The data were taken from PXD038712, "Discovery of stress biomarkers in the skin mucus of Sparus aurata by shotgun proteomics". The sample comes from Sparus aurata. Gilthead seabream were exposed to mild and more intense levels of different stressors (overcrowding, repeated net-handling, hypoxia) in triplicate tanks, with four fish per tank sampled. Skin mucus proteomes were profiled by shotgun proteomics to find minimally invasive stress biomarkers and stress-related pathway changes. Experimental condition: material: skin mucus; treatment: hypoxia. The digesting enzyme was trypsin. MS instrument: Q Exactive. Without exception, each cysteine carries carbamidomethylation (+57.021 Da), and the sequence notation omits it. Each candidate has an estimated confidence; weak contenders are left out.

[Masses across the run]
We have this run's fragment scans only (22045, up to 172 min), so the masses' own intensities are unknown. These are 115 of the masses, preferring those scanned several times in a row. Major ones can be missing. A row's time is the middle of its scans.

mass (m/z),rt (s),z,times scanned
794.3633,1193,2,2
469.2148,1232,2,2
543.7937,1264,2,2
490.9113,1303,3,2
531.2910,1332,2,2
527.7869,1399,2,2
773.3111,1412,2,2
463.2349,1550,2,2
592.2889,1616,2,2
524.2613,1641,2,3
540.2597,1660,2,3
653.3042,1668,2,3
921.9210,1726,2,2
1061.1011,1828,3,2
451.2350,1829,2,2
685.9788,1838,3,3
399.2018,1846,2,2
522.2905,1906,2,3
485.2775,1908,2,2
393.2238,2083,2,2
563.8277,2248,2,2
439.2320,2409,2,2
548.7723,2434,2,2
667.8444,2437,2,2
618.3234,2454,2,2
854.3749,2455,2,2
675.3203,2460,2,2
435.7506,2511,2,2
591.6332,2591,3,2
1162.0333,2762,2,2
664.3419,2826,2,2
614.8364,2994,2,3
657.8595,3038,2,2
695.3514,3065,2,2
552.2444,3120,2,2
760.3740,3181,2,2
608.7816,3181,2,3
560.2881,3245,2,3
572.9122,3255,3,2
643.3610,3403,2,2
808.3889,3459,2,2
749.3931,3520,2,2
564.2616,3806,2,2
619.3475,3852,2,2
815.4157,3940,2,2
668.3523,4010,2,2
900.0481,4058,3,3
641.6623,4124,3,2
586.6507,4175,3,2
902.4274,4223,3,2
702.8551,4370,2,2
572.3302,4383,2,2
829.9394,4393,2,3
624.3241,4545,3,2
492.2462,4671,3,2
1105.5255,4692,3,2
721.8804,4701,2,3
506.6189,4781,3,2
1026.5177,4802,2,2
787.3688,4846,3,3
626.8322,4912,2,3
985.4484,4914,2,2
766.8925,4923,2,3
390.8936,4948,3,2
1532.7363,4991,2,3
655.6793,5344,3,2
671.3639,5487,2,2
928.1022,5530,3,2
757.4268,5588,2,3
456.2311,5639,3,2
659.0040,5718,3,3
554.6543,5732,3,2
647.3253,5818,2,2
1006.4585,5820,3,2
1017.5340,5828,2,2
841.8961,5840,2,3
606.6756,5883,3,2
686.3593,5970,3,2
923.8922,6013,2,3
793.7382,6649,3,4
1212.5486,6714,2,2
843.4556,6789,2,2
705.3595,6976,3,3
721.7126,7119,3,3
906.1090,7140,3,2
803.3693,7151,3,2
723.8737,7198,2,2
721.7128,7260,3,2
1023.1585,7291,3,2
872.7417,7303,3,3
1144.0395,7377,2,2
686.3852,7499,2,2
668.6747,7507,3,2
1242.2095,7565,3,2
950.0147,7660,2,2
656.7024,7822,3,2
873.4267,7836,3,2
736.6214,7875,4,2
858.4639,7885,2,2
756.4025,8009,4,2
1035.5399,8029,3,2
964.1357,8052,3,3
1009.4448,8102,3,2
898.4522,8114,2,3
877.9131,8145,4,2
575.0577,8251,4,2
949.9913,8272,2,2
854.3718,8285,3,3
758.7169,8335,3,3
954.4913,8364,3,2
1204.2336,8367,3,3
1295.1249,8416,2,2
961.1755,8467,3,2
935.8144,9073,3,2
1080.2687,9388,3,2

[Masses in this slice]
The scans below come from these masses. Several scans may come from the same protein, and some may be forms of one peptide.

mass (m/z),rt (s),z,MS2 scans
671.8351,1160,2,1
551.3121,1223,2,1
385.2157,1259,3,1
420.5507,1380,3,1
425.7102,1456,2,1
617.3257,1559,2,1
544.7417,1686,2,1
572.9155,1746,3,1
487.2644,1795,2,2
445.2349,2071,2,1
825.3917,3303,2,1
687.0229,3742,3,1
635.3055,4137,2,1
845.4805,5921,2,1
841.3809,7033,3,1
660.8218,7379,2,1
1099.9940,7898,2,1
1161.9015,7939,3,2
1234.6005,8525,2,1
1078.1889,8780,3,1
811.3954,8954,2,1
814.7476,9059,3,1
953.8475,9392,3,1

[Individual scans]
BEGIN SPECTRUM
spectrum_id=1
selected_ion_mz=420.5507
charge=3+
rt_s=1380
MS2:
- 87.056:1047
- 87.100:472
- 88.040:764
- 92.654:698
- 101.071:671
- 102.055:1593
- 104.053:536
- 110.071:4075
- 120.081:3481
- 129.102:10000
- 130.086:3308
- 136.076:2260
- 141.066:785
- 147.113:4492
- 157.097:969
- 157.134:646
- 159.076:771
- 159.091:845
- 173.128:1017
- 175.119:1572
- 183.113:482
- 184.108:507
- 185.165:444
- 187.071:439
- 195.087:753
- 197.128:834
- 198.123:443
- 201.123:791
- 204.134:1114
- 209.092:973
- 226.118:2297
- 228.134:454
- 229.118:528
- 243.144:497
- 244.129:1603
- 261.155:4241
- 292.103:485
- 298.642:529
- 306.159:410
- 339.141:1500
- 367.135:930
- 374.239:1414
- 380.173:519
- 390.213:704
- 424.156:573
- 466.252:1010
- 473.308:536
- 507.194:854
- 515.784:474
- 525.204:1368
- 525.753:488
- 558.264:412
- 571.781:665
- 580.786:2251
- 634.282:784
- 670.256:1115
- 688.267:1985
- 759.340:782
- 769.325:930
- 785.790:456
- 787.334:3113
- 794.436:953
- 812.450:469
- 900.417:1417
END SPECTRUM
Identified fragments:
m/z 147.113: y1 +K
m/z 261.155: y2 +N
m/z 374.239: y3 +I
m/z 473.308: y4 +V
m/z 794.436: y7 +GTY
m/z 466.252: y8^2 +H
m/z 580.786: y11^2 +GGD
m/z 157.097: b2 +VG
m/z 787.334: b8
m/z 130.086: y1-NH3
m/z 243.144: y2-H2O
m/z 244.129: y2-NH3
m/z 571.781: y11-H2O^2
m/z 769.325: b8-H2O
m/z 129.102: a2
m/z 759.340: a8
m/z 141.066: internal-GT-H2O
m/z 159.076: internal-GT
m/z 195.087: internal-HG
m/z 228.134: internal-IN
m/z 367.135: internal-GGDH
m/z 87.056: immonium N
m/z 88.040: immonium D
m/z 110.071: immonium H
m/z 136.076: immonium Y
Likeliest peptide: VGGDHGTYVINK, 99%
From: Frataxin, mitochondrial (FXN, A0A671VJA1)

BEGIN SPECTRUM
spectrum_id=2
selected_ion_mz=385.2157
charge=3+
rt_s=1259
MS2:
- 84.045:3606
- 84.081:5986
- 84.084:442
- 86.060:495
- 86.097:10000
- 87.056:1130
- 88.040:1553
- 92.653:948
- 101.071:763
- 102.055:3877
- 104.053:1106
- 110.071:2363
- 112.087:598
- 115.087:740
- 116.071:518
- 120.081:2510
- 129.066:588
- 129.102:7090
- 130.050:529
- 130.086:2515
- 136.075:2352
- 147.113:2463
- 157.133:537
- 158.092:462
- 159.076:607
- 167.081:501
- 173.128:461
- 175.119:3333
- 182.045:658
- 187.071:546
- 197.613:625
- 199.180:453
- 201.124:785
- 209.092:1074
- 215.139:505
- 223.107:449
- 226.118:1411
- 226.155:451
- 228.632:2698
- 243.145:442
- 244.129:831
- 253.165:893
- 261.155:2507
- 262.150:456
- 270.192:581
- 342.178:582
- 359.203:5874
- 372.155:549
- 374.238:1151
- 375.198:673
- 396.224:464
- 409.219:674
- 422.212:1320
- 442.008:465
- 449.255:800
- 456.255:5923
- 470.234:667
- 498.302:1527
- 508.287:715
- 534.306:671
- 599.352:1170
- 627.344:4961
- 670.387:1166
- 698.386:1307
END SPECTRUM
Identified fragments:
m/z 175.119: y1 +R
m/z 262.150: y2 +S
m/z 359.203: y3 +P
m/z 456.255: y4 +P
m/z 228.632: y4^2
m/z 270.192: b2 +LR
m/z 498.302: b4 +VE
m/z 627.344: b5 +E
m/z 698.386: b6 +A
m/z 158.092: y1-NH3
m/z 342.178: y3-NH3
m/z 253.165: b2-NH3
m/z 599.352: a5
m/z 670.387: a6
m/z 84.045: immonium E-H2O
m/z 86.097: immonium L/I
m/z 102.055: immonium E
m/z 112.087: immonium R-NH3
Likeliest peptide: LRVEEAPPSR, 99%
From: Polypyrimidine tract binding protein 2b (PTBP2, A0A671X588)

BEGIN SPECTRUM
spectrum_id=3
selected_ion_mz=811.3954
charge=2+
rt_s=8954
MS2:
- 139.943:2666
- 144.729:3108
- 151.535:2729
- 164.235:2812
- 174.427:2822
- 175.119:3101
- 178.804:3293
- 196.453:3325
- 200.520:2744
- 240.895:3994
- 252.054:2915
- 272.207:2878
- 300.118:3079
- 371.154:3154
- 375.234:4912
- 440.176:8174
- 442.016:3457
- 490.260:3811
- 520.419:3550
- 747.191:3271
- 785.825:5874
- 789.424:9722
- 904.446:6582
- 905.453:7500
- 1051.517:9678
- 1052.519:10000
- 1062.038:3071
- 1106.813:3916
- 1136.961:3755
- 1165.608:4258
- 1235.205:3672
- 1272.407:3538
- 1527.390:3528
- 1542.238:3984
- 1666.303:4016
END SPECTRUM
Identified fragments:
m/z 175.119: y1 +R
m/z 375.234: y3 +VT
m/z 490.260: y4 +D
m/z 789.424: y6 +WI
m/z 904.446: y7 +D
m/z 1051.517: y8 +F
m/z 300.118: b3 +[Gln->pyro-Glu]-QTS
m/z 371.154: b4 +A
m/z 440.176: b5-H2O
m/z 905.453: y7 iso1
m/z 1052.519: y8 iso1
Likeliest peptide: [Gln->pyro-Glu]-QTSASLFDWIDVTR, 99%
From: Desmoplakin b (LOC115591463, A0A671W225)

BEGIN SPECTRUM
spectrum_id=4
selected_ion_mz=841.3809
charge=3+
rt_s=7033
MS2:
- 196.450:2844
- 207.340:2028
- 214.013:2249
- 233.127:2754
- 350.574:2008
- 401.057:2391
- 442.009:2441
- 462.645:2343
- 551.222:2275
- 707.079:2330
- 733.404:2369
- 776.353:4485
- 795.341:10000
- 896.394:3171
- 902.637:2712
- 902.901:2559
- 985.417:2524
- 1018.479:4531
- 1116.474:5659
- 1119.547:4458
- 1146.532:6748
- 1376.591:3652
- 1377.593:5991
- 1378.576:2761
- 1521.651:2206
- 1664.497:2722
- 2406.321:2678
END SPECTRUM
Identified fragments:
m/z 551.222: y4
m/z 795.341: y6 +PF
m/z 896.394: y7 +T
m/z 1116.474: y9 +GY
m/z 1376.591: y11 +PY
m/z 776.353: b6
m/z 1018.479: b8 +LE
m/z 1146.532: b10 +GA
m/z 1377.593: y11 iso1
Likeliest peptide: ELRDFDLEGAPYGYTPFCESR, 90%
From: UDP-glucose ceramide glucosyltransferase-like 1 (UGGT1, A0A671YMB6)

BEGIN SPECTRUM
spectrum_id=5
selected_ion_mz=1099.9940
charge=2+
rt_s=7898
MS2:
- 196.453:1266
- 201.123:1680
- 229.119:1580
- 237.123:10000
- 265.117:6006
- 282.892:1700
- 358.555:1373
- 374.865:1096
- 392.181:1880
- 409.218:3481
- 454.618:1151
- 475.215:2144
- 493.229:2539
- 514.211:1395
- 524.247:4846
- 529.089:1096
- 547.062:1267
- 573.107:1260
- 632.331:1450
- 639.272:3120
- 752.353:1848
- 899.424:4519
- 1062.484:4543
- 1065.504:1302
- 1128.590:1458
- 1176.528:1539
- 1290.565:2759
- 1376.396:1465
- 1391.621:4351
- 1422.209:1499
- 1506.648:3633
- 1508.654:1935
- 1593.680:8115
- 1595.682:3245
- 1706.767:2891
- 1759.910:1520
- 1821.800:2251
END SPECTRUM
Identified fragments:
m/z 409.218: y3 +YAR
m/z 524.247: y4 +D
m/z 639.272: y5 +D
m/z 752.353: y6 +I
m/z 899.424: y7 +F
m/z 1062.484: y8 +Y
m/z 1176.528: y9 +N
m/z 1290.565: y10 +N
m/z 1391.621: y11 +T
m/z 1506.648: y12 +D
m/z 1593.680: y13 +S
m/z 1706.767: y14 +L
m/z 1821.800: y15 +D
m/z 265.117: b2 +TY
m/z 493.229: b4 +LD
m/z 475.215: b4-H2O
m/z 237.123: a2
m/z 201.123: internal-LS
m/z 229.119: internal-LD
m/z 392.181: internal-YLD
Likeliest peptide: TYLDLSDTNNYFIDDYAR, 99%
From: UDP-glucose ceramide glucosyltransferase-like 1 (UGGT1, A0A671YMB6)

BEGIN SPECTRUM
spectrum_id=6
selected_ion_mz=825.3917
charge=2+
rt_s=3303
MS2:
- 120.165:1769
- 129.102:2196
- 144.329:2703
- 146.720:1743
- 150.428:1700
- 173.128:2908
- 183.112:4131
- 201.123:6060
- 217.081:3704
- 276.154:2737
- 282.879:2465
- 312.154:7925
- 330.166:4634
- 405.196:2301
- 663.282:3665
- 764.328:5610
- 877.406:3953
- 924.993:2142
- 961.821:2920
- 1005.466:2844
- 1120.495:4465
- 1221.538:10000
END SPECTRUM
Identified fragments:
m/z 276.154: y2 +EK
m/z 405.196: y3 +E
m/z 663.282: y5 +EE
m/z 764.328: y6 +T
m/z 877.406: y7 +L
m/z 1005.466: y8 +Q
m/z 1120.495: y9 +D
m/z 1221.538: y10 +T
m/z 201.123: b2 +LS
m/z 330.166: b3 +E
m/z 129.102: y1-H2O
m/z 183.112: b2-H2O
m/z 312.154: b3-H2O
m/z 173.128: a2
m/z 217.081: internal-SE
Likeliest peptide: LSEVTDQLTEEEEK, 99%
From: Myosin-10-like (myh14, A0A671X426)

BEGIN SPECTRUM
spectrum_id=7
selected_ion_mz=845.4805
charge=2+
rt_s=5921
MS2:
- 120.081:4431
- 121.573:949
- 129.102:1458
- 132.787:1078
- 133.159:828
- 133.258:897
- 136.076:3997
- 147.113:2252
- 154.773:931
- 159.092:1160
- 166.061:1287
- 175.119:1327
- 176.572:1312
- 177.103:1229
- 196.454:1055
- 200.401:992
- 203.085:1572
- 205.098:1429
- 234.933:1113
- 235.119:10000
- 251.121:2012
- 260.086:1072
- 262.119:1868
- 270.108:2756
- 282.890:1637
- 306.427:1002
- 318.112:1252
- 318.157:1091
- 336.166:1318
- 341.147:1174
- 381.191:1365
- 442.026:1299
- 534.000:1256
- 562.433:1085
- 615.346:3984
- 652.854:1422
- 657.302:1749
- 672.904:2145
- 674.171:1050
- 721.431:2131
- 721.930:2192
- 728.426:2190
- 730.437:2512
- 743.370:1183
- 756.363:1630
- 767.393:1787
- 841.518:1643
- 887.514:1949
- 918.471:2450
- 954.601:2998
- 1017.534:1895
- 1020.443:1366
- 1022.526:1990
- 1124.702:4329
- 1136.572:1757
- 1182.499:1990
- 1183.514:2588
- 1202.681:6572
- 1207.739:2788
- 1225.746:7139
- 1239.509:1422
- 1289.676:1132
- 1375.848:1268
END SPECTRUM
Identified fragments:
m/z 175.119: y1 +R
m/z 615.346: y5
m/z 728.426: y6 +L
m/z 841.518: y7 +L
m/z 954.601: y8 +L
m/z 1124.702: y10 +GL
m/z 1225.746: y11 +T
m/z 730.437: y13^2 +PH
m/z 1207.739: y11-H2O
m/z 672.904: y12-H2O^2
m/z 721.431: y13-H2O^2
m/z 721.930: y13-NH3^2
m/z 318.157: internal-PHT-H2O
m/z 336.166: internal-PHT
Likeliest peptide: TEPHTGLLLLPITER, 99%
From: Desmoplakin b (LOC115591463, A0A671W225)
Likely also present: HIDGAYVYQNETEVGEGVNAMIK/3 at m/z 846.40, with y1 147.113, b6 657.302, b7 756.363, y9 918.471, y10 1017.534

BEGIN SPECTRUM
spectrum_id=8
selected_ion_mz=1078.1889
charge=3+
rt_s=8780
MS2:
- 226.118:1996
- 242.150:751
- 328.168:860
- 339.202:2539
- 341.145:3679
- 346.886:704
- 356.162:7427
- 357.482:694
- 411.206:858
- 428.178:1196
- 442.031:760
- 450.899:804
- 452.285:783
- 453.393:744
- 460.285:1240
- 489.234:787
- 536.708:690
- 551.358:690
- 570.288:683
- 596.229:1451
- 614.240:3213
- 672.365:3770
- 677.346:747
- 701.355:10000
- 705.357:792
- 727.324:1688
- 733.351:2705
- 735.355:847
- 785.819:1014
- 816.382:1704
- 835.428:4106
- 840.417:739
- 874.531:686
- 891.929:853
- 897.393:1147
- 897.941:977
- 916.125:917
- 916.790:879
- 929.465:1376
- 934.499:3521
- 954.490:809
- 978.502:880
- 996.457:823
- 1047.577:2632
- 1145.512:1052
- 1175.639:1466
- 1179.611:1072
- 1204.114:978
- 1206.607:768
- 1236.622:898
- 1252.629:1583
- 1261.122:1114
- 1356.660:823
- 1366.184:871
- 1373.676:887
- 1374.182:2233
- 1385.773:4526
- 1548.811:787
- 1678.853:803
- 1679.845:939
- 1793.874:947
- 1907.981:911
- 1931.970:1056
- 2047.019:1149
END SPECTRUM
Identified fragments:
m/z 701.355: y6
m/z 816.382: y7 +D
m/z 929.465: y8 +I
m/z 1179.611: y10 +HI
m/z 1236.622: y11 +G
m/z 1678.853: y16
m/z 1793.874: y17 +D
m/z 1261.122: y24^2
m/z 1373.676: y26^2 +PQ
m/z 356.162: b3 +[Gln->pyro-Glu]-QML
m/z 1252.629: y24-NH3^2
m/z 1356.660: b26-H2O^2
m/z 328.168: a3
m/z 341.145: internal-PQD
m/z 428.178: internal-PQDS
m/z 614.240: internal-PQDSAD
m/z 1374.182: y26^2 iso1
m/z 1679.845: y16 iso1
Likeliest peptide: [Gln->pyro-Glu]-QMLMPQDSADLLLDAQAATGHIIDPTNNQK, 90%
From: Desmoplakin b (LOC115591463, A0A671W225)

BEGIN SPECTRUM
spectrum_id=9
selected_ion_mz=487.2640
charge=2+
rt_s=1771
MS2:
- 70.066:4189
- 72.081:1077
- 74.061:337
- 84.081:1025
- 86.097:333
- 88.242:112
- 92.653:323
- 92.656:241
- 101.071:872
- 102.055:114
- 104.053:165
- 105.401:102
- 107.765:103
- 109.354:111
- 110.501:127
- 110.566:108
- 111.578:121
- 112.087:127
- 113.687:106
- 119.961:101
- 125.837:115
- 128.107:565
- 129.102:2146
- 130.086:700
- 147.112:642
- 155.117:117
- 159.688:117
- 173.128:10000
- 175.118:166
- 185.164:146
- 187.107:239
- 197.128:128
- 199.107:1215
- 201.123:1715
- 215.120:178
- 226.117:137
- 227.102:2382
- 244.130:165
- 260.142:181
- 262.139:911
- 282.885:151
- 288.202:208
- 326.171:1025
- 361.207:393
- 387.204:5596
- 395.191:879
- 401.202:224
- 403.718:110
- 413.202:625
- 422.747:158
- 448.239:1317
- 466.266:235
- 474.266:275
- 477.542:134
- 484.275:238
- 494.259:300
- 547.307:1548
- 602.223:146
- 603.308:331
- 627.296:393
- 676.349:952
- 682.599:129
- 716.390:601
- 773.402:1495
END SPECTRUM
Identified fragments:
m/z 147.112: y1 +K
m/z 262.139: y2 +D
m/z 361.207: y3 +V
m/z 448.239: y4 +S
m/z 547.307: y5 +V
m/z 676.349: y6 +E
m/z 773.402: y7 +P
m/z 387.204: y7^2
m/z 201.123: b2 +TV
m/z 129.102: y1-H2O
m/z 130.086: y1-NH3
m/z 244.130: y2-H2O
m/z 74.061: a1
m/z 173.128: a2
m/z 187.107: internal-VS
m/z 197.128: internal-VP
m/z 199.107: internal-PE-CO
m/z 227.102: internal-PE
m/z 326.171: internal-VPE
m/z 401.202: internal-VSVD
m/z 413.202: internal-PEVS
m/z 627.296: internal-PEVSVD
m/z 70.066: immonium P
m/z 72.081: immonium V
m/z 84.081: immonium K-NH3
m/z 102.055: immonium E
Likeliest peptide: TVPEVSVDK, 99%
From: Desmoplakin b (LOC115591463, A0A671W225)

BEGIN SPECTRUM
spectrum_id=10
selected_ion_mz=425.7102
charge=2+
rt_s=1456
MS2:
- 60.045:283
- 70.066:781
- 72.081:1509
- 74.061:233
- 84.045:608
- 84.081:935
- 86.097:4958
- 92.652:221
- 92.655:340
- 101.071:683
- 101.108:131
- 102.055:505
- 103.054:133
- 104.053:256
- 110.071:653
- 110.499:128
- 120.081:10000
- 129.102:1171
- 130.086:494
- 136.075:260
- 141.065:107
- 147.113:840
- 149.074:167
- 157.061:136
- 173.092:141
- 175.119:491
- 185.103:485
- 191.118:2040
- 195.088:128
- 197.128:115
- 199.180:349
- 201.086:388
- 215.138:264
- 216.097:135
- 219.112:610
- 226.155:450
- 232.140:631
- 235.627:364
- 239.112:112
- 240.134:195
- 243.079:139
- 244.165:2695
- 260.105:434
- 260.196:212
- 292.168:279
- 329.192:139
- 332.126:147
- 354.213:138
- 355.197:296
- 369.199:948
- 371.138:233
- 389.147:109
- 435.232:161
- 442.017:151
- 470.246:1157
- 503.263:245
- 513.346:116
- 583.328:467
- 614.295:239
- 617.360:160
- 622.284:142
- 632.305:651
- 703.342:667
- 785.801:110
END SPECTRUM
Identified fragments:
m/z 147.113: y1 +K
m/z 244.165: y2 +P
m/z 503.263: y4 +MQ
m/z 632.305: y5 +E
m/z 703.342: y6 +A
m/z 219.112: b2 +FA
m/z 129.102: y1-H2O
m/z 130.086: y1-NH3
m/z 226.155: y2-H2O
m/z 354.213: y3-H2O
m/z 355.197: y3-NH3
m/z 614.295: y5-H2O
m/z 191.118: a2
m/z 173.092: internal-AE-CO
m/z 201.086: internal-AE
m/z 260.105: internal-MQ
m/z 332.126: internal-AEM
m/z 371.138: internal-EMQ-H2O
m/z 389.147: internal-EMQ
m/z 70.066: immonium P
m/z 84.045: immonium E-H2O
m/z 84.081: immonium K-NH3
m/z 101.071: immonium Q
m/z 101.108: immonium K
m/z 102.055: immonium E
m/z 104.053: immonium M
m/z 120.081: immonium F
Likeliest peptide: FAEMQPK, 99%
From: Eukaryotic translation elongation factor 1 gamma (EEF1G, A0A671VRJ6)

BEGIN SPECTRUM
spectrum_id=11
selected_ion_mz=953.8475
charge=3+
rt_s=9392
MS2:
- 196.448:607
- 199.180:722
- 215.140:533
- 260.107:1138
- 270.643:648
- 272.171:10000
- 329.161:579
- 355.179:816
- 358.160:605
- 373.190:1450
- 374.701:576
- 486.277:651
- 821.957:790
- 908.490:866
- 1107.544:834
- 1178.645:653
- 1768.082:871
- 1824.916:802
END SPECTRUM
Identified fragments:
m/z 272.171: y2 +PR
m/z 908.490: y8
m/z 1178.645: y11 +QAA
m/z 260.107: b2 +QM
m/z 373.190: b3 +L
m/z 486.277: b4 +L
m/z 355.179: b3-H2O
m/z 358.160: internal-LED
Likeliest peptide: QMLLLEDIADLLLEAQAATGHIIDPR, 60%; or something unlisted, 40%
From: Desmoplakin b (LOC115591463, A0A671W225), if the peptide is right

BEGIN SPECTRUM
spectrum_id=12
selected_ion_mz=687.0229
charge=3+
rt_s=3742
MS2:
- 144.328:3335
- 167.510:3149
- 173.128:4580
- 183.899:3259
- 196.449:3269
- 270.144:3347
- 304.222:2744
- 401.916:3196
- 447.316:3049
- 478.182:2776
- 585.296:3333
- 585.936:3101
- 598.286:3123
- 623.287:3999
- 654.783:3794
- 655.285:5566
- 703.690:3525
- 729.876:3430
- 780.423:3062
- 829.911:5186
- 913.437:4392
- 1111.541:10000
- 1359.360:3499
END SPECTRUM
Identified fragments:
m/z 913.437: y9
m/z 1111.541: y11 +PT
m/z 729.876: y14^2 +PLH
m/z 829.911: y16^2 +AE
m/z 270.144: b3-H2O
m/z 173.128: a2
Likeliest peptide: ISSIAEPLHPTPPMGSEAPK, 60%; or something unlisted, 40%
From: Uncharacterized protein (A0A671YKG0), if the peptide is right

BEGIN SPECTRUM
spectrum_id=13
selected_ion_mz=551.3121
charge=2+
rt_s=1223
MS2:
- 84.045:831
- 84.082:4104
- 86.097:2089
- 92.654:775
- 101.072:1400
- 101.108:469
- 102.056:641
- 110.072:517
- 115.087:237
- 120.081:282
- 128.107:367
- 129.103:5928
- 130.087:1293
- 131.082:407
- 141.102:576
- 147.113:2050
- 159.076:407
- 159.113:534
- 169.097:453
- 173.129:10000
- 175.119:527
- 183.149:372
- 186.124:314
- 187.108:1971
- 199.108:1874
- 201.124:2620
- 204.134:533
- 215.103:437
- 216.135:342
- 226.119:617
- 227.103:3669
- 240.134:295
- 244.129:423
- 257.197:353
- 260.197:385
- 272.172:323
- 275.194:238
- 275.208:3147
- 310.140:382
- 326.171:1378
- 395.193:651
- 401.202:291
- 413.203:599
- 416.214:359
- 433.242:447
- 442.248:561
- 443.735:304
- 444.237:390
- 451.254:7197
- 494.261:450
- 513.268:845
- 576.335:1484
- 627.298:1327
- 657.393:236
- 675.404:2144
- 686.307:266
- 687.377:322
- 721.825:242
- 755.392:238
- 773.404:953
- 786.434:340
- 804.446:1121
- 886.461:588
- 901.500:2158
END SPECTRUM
Compared with scan 9, the neutral mass is about 128.10 Da heavier. Shared peaks include scan 9's b2 and y1. Moved by the same mass, divided by the ion's charge: scan 9's y4 to 576.335 (y5 here), y5 to 675.404 (y6 here), y6 to 804.446 (y7 here), y7 to 901.500 (y8 here), y7^2 to 451.254 (y8^2 here).
Identified fragments:
m/z 147.113: y1 +K
m/z 275.208: y2 +K
m/z 576.335: y5 +SVD
m/z 675.404: y6 +V
m/z 804.446: y7 +E
m/z 901.500: y8 +P
m/z 451.254: y8^2
m/z 201.124: b2 +TV
m/z 129.103: y1-H2O
m/z 130.087: y1-NH3
m/z 257.197: y2-H2O
m/z 657.393: y6-H2O
m/z 786.434: y7-H2O
m/z 442.248: y8-H2O^2
m/z 173.129: a2
m/z 159.113: internal-VS-CO
m/z 169.097: internal-VS-H2O
m/z 187.108: internal-VS
m/z 199.108: internal-PE-CO
m/z 215.103: internal-VD
m/z 216.135: internal-DK-CO
m/z 227.103: internal-PE
m/z 244.129: internal-DK
m/z 326.171: internal-VPE
m/z 401.202: internal-VSVD
m/z 413.203: internal-PEVS
m/z 627.298: internal-PEVSVD
m/z 84.045: immonium E-H2O
m/z 84.082: immonium K-NH3
m/z 101.108: immonium K
m/z 102.056: immonium E
Likeliest peptide: TVPEVSVDKK, 99%
From: Desmoplakin b (LOC115591463, A0A671W225)

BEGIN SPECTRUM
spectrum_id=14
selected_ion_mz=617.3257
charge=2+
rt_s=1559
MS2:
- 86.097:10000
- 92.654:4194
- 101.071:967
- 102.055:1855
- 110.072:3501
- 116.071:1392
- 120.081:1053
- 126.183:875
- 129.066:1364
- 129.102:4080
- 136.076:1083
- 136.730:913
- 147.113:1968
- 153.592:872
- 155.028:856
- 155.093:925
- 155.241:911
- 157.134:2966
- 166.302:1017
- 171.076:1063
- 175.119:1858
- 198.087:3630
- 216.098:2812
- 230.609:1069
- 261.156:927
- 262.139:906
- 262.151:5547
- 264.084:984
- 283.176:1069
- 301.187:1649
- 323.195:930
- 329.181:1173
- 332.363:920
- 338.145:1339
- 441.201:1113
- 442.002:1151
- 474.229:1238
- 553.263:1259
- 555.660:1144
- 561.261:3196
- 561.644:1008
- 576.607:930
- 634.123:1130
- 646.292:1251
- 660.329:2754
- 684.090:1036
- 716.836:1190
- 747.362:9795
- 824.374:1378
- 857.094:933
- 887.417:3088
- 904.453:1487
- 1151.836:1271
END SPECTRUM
Identified fragments:
m/z 175.119: y1 +R
m/z 262.151: y2 +S
m/z 474.229: y4 +PD
m/z 561.261: y5 +S
m/z 660.329: y6 +V
m/z 747.362: y7 +S
m/z 216.098: b3 +GSA
m/z 329.181: b4 +I
m/z 198.087: b3-H2O
m/z 301.187: a4
m/z 86.097: immonium L/I
Likeliest peptide: GSAIRSVSPDSR isolated at M+2, 99%
From: Desmoplakin b (LOC115591463, A0A671W225)

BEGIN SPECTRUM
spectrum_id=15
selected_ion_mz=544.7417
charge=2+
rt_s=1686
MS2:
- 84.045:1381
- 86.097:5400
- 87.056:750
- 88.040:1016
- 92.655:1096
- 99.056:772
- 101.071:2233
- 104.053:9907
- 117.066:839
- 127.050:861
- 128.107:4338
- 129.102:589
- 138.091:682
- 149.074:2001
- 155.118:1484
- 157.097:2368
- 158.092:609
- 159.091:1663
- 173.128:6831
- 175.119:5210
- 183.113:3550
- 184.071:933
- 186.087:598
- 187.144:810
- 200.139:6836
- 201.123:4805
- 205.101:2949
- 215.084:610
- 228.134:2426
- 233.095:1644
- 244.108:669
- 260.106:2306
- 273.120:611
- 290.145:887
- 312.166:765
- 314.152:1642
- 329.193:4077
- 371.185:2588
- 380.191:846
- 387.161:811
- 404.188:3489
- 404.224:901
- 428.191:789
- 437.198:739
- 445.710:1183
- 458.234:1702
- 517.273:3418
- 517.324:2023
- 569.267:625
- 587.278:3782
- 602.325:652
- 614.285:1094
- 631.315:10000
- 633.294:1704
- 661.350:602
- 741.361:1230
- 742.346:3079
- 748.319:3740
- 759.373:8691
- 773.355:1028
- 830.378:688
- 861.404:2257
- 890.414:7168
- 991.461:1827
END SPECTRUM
Identified fragments:
m/z 175.119: y1 +R
m/z 329.193: y3 +PG
m/z 458.234: y4 +E
m/z 587.278: y5 +E
m/z 773.355: y6 +W
m/z 830.378: y7 +G
m/z 158.092: y1-NH3
m/z 312.166: y3-NH3
m/z 569.267: y5-H2O
m/z 127.050: b2-H2O
m/z 184.071: b3-H2O
m/z 117.066: a2
m/z 84.045: immonium E-H2O
m/z 159.091: immonium W
Likeliest peptide: GSGGGWEEPGR, 90%
From: Desmoplakin b (LOC115591463, A0A671W225)
Likely also present: NLIDNDTQR/2 at m/z 544.77, with b2 228.134, y3 404.224, y5 633.294, y6 748.319, y7 861.404

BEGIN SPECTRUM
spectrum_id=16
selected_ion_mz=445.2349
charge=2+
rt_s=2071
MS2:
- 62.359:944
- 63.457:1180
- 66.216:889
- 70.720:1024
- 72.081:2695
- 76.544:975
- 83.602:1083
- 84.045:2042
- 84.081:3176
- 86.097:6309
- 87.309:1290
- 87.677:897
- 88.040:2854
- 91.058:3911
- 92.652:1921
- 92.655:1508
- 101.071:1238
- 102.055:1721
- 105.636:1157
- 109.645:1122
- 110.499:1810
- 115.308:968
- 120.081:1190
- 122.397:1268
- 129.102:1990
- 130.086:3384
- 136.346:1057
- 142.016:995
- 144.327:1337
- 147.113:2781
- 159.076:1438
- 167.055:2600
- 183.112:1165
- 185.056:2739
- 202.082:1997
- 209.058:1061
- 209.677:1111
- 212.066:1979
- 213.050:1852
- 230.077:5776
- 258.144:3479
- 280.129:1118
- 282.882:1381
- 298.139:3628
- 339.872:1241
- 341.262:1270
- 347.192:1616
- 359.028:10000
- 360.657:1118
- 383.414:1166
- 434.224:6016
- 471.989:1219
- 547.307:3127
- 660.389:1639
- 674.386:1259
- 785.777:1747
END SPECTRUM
Identified fragments:
m/z 147.113: y1 +K
m/z 347.192: y3 +AE
m/z 434.224: y4 +S
m/z 547.307: y5 +L
m/z 660.389: y6 +L
m/z 230.077: b2 +DN
m/z 129.102: y1-H2O
m/z 130.086: y1-NH3
m/z 258.144: y2-H2O
m/z 212.066: b2-H2O
m/z 213.050: b2-NH3
m/z 88.040: a1
m/z 202.082: a2
m/z 84.045: immonium E-H2O
m/z 84.081: immonium K-NH3
m/z 86.097: immonium L/I
m/z 102.055: immonium E
Likeliest peptide: DNLLSAEK, 99%
From: Desmoplakin b (LOC115591463, A0A671W225)

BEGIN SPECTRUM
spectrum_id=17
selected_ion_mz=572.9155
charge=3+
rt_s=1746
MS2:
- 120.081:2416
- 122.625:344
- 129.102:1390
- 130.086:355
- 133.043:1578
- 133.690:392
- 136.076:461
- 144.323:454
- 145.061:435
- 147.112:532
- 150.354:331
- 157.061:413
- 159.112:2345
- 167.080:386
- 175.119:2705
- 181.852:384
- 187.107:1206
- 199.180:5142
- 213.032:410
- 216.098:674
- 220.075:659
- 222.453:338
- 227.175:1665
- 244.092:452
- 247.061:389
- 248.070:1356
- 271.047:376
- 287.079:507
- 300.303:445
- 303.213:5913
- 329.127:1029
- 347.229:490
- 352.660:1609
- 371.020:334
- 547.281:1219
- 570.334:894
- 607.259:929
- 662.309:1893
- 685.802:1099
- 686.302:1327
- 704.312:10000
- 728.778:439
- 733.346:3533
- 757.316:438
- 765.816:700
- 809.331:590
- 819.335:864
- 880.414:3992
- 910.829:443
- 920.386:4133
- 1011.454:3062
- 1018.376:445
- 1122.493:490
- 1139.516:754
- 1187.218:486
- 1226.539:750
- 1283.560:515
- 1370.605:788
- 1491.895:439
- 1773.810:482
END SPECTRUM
Identified fragments:
m/z 175.119: y1 +R
m/z 303.213: y2 +K
m/z 547.281: y4 +ED
m/z 662.309: y5 +D
m/z 733.346: y6 +A
m/z 880.414: y7 +F
m/z 1011.454: y8 +M
m/z 1139.516: y9 +Q
m/z 1226.539: y10 +S
m/z 1283.560: y11 +G
m/z 1370.605: y12 +S
m/z 685.802: y12^2
m/z 765.816: y13^2 +C
m/z 809.331: y14^2 +S
m/z 187.107: b2 +VS
m/z 1122.493: y9-NH3
m/z 329.127: b3-H2O
m/z 159.112: a2
m/z 145.061: internal-SG
m/z 216.098: internal-SQ
m/z 220.075: internal-SC-CO
m/z 248.070: internal-SC
m/z 120.081: immonium F
m/z 133.043: immonium C(cam)
m/z 686.302: y12^2 iso1
Likeliest peptide: VSCSGSQMFADEDKR, 99%
From: Desmoplakin b (LOC115591463, A0A671W225)
Likely also present: LITDPCASNR/2 at m/z 573.78, with b2 227.175, y5 607.259, y6 704.312, y7 819.335, y8 920.386

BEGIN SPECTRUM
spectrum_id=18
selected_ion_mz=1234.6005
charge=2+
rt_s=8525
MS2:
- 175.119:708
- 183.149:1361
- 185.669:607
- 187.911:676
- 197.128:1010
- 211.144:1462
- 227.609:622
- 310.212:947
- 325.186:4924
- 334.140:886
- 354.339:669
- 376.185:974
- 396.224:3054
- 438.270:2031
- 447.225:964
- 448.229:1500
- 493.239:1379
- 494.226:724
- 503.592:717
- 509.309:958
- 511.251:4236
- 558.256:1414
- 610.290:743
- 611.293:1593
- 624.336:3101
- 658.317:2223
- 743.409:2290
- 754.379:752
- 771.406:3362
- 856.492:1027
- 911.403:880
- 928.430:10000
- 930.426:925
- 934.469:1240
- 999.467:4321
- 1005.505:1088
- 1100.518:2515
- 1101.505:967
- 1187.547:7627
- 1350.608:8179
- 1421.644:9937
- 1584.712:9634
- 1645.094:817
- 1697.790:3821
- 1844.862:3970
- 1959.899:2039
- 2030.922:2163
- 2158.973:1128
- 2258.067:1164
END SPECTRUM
Identified fragments:
m/z 175.119: y1 +R
m/z 448.229: y3 +SW
m/z 611.293: y4 +Y
m/z 928.430: y7 +PGY
m/z 999.467: y8 +A
m/z 1100.518: y9 +T
m/z 1187.547: y10 +S
m/z 1350.608: y11 +Y
m/z 1421.644: y12 +A
m/z 1584.712: y13 +Y
m/z 1697.790: y14 +L
m/z 1844.862: y15 +F
m/z 1959.899: y16 +D
m/z 2030.922: y17 +A
m/z 2158.973: y18 +Q
m/z 2258.067: y19 +V
m/z 211.144: b2 +IP
m/z 310.212: b3 +V
m/z 438.270: b4 +Q
m/z 509.309: b5 +A
m/z 624.336: b6 +D
m/z 771.406: b7 +F
m/z 911.403: y7-NH3
m/z 754.379: b7-NH3
m/z 183.149: a2
m/z 743.409: a7
m/z 197.128: internal-PV
m/z 325.186: internal-PVQ
m/z 334.140: internal-ADF
m/z 376.185: internal-DFL
m/z 396.224: internal-PVQA
m/z 447.225: internal-ADFL
m/z 511.251: internal-LYAY
m/z 658.317: internal-PVQADF
Likeliest peptide: IPVQADFLYAYSTAPGYYSWR, 99%
From: Caspase-3 (CASP3, A0A671VEE6)

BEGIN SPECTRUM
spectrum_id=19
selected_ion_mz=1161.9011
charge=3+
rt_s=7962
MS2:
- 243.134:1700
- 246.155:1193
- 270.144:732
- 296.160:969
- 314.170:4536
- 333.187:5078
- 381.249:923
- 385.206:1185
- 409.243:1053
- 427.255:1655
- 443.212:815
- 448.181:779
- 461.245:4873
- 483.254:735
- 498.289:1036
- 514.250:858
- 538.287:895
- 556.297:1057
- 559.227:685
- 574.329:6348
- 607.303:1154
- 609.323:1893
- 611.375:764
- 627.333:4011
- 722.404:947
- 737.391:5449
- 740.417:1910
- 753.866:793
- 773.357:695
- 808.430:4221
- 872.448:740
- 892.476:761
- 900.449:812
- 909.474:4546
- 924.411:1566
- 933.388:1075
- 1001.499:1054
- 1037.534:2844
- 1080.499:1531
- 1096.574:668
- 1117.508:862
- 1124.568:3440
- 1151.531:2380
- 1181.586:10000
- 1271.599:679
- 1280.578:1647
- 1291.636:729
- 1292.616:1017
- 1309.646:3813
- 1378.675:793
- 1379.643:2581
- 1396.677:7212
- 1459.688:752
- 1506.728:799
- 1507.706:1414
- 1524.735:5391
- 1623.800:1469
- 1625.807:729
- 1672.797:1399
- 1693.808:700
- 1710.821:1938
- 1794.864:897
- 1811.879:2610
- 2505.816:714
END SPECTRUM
Identified fragments:
m/z 538.287: y4
m/z 609.323: y5 +A
m/z 722.404: y6 +L
m/z 1672.797: y13
m/z 1292.616: y20^2
m/z 1811.879: b15
m/z 296.160: y5-H2O^2
m/z 1794.864: b15-NH3
Likeliest peptide: N[Deamidated]HNHSPLVRRPSFHMNTDRWYDLADLYK, 15%; or NHNHSPLVRR[Deamidated]PSFHMNTDRWYDLADLYK, 15%; or NHNHSPLVR[Deamidated]RPSFHMNTDRWYDLADLYK, 10%; or NHNHSPLVRRPSFHMNTDRWYDLADLYK isolated at M+1, 10%; or something unlisted, 50%
From: N-acetyl-alpha-glucosaminidase (NAGLU, A0A671V3V6), if the peptide is right

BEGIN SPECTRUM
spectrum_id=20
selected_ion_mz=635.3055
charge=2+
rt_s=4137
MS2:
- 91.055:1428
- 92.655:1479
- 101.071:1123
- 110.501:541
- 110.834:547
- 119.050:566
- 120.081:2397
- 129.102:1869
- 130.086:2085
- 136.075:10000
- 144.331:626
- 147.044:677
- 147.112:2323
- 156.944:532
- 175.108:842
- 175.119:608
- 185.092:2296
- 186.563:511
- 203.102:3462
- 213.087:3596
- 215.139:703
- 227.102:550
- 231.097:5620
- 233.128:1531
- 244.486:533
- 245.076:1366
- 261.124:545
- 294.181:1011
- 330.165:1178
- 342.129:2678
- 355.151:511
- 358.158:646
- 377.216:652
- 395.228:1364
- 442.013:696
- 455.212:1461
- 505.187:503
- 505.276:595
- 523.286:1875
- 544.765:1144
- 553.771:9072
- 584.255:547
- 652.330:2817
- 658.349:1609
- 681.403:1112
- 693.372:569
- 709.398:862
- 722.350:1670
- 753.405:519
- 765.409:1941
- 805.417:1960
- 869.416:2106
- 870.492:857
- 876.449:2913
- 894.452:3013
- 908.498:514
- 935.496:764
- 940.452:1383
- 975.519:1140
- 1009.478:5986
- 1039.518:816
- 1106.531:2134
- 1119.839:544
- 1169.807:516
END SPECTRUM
Identified fragments:
m/z 147.112: y1 +K
m/z 294.181: y2 +F
m/z 395.228: y3 +T
m/z 523.286: y4 +Q
m/z 652.330: y5 +E
m/z 765.409: y6 +L
m/z 894.452: y7 +E
m/z 1009.478: y8 +D
m/z 1106.531: y9 +P
m/z 553.771: y9^2
m/z 261.124: b2 +YP
m/z 505.187: b4 +DE
m/z 129.102: y1-H2O
m/z 130.086: y1-NH3
m/z 377.216: y3-H2O
m/z 505.276: y4-H2O
m/z 876.449: y7-H2O
m/z 544.765: y9-H2O^2
m/z 233.128: a2
m/z 185.092: internal-PD-CO
m/z 213.087: internal-PD
m/z 245.076: internal-DE
m/z 342.129: internal-PDE
m/z 358.158: internal-DEL
m/z 455.212: internal-PDEL
m/z 584.255: internal-PDELE
m/z 101.071: immonium Q
m/z 120.081: immonium F
m/z 136.075: immonium Y
Likeliest peptide: YPDELEQTFK, 99%
From: Eukaryotic translation elongation factor 1 gamma (EEF1G, A0A671VRJ6)

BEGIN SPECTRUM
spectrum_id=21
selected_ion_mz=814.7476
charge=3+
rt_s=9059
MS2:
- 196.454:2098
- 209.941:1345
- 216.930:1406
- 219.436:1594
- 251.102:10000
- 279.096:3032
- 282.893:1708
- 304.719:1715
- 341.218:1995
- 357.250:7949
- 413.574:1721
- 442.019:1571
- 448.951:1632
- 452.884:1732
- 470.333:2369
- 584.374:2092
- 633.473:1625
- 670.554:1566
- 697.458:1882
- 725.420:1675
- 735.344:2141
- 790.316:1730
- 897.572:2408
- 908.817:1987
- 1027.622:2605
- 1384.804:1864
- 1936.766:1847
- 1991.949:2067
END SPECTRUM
Identified fragments:
m/z 357.250: y3 +PIK
m/z 470.333: y4 +I
m/z 584.374: y5 +N
m/z 697.458: y6 +L
m/z 897.572: y8 +SL
m/z 1384.804: y13
m/z 279.096: b2 +DY
m/z 790.316: b7-H2O
m/z 251.102: a2
m/z 341.218: internal-LLN
Likeliest peptide: DYETDLASYTSGLESLLNIPIK, 90%
From: Desmoplakin b (LOC115591463, A0A671W225)

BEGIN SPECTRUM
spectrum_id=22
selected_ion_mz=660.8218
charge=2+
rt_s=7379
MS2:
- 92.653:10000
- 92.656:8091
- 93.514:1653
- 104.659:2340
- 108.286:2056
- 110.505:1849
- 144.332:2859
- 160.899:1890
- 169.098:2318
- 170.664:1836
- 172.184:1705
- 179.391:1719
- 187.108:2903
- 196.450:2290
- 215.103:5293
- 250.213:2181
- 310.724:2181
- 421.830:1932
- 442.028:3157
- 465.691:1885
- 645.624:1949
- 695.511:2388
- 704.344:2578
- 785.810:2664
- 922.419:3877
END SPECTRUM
Identified fragments:
m/z 704.344: y6
m/z 922.419: y8 +SM
m/z 215.103: b2 +DV
m/z 187.108: a2
Likeliest peptide: DVLASMEAELDK, 90%
From: Desmoplakin b (LOC115591463, A0A671W225)

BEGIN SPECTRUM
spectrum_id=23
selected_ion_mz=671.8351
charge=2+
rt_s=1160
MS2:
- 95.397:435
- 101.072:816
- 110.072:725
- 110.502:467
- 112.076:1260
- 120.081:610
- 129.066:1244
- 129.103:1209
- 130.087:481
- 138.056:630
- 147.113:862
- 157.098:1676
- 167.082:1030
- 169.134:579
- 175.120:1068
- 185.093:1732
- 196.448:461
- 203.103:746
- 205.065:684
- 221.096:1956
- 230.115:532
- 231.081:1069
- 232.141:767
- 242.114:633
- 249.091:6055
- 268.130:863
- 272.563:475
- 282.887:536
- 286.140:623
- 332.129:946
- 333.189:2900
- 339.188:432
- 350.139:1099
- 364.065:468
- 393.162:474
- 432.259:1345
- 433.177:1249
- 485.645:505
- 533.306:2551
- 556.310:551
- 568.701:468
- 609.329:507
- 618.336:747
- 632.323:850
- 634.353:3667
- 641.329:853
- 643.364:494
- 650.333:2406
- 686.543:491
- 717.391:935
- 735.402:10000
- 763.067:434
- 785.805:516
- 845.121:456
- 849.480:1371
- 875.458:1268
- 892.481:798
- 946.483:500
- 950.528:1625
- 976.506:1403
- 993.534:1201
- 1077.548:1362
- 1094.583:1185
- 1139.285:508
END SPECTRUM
Identified fragments:
m/z 175.120: y1 +R
m/z 232.141: y2 +G
m/z 333.189: y3 +T
m/z 432.259: y4 +V
m/z 533.306: y5 +T
m/z 634.353: y6 +T
m/z 735.402: y7 +T
m/z 892.481: y8 +R[Deamidated]
m/z 993.534: y9 +T
m/z 1094.583: y10 +T
m/z 249.091: b2 +M[Oxidation]T
m/z 350.139: b3 +T
m/z 717.391: y7-H2O
m/z 875.458: y8-NH3
m/z 976.506: y9-NH3
m/z 1077.548: y10-NH3
m/z 185.093: b2-CH4SO
m/z 231.081: b2-H2O
m/z 286.140: b3-CH4SO
m/z 332.129: b3-H2O
m/z 433.177: b4-H2O
m/z 946.483: b9-CH4SO
m/z 221.096: a2
m/z 203.103: internal-TT
Likeliest peptide: M[Oxidation]TTTR[Deamidated]TTTVTGR, 90%
From: Desmoplakin b (LOC115591463, A0A671W225)

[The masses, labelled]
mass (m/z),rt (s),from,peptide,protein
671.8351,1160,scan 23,M[Oxidation]TTTR[Deamidated]TTTVTGR,Desmoplakin b (A0A671W225)
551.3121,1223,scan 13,TVPEVSVDKK,Desmoplakin b (A0A671W225)
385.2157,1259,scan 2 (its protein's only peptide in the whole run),LRVEEAPPSR,PTBP2 (rests on one peptide)
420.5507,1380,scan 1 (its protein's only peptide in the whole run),VGGDHGTYVINK,FXN (rests on one peptide)
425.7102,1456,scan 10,FAEMQPK,EEF1G
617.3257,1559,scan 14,GSAIRSVSPDSR isolated at M+2,Desmoplakin b (A0A671W225)
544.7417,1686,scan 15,GSGGGWEEPGR,Desmoplakin b (A0A671W225)
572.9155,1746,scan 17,VSCSGSQMFADEDKR,Desmoplakin b (A0A671W225)
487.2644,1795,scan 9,TVPEVSVDK,Desmoplakin b (A0A671W225)
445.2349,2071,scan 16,DNLLSAEK,Desmoplakin b (A0A671W225)
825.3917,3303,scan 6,LSEVTDQLTEEEEK,myh14
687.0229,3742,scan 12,ISSIAEPLHPTPPMGSEAPK (uncertain),"Uncharacterized protein (A0A671YKG0), if the peptide is right"
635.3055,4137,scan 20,YPDELEQTFK,EEF1G
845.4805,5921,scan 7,TEPHTGLLLLPITER,Desmoplakin b (A0A671W225)
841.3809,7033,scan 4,ELRDFDLEGAPYGYTPFCESR,UGGT1
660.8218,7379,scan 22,DVLASMEAELDK,Desmoplakin b (A0A671W225)
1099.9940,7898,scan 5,TYLDLSDTNNYFIDDYAR,UGGT1
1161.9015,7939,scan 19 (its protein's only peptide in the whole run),N[Deamidated]HNHSPLVRRPSFHMNTDRWYDLADLYK (only a guess),"NAGLU, if the peptide is right (rests on one peptide)"
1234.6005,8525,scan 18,IPVQADFLYAYSTAPGYYSWR,CASP3
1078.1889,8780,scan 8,[Gln->pyro-Glu]-QMLMPQDSADLLLDAQAATGHIIDPTNNQK,Desmoplakin b (A0A671W225)
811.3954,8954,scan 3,[Gln->pyro-Glu]-QTSASLFDWIDVTR,Desmoplakin b (A0A671W225)
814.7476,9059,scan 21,DYETDLASYTSGLESLLNIPIK,Desmoplakin b (A0A671W225)
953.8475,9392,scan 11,QMLLLEDIADLLLEAQAATGHIIDPR (uncertain),"Desmoplakin b (A0A671W225), if the peptide is right"

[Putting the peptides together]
- Scans 3, 7, 8, 9, 13, 14, 15, 16, 17, 21, 22 and 23: 12 peptides of Desmoplakin b (LOC115591463, A0A671W225). These scans cover residues 198-208, 618-632, 918-929, 988-1001, 1055-1076, 1733-1742, 1922-1936, 3228-3257, 4001-4008 and 4374-4397 of its 4676 residues. Scan 11 may belong here too.
- Scans 4 and 5: 2 peptides of UDP-glucose ceramide glucosyltransferase-like 1 (UGGT1, A0A671YMB6). These scans cover residues 696-713 and 1361-1381 of its 1539 residues.
- Scans 10 and 20: 2 peptides of Eukaryotic translation elongation factor 1 gamma (EEF1G, A0A671VRJ6). These scans cover residues 221-227 and 328-337 of its 429 residues.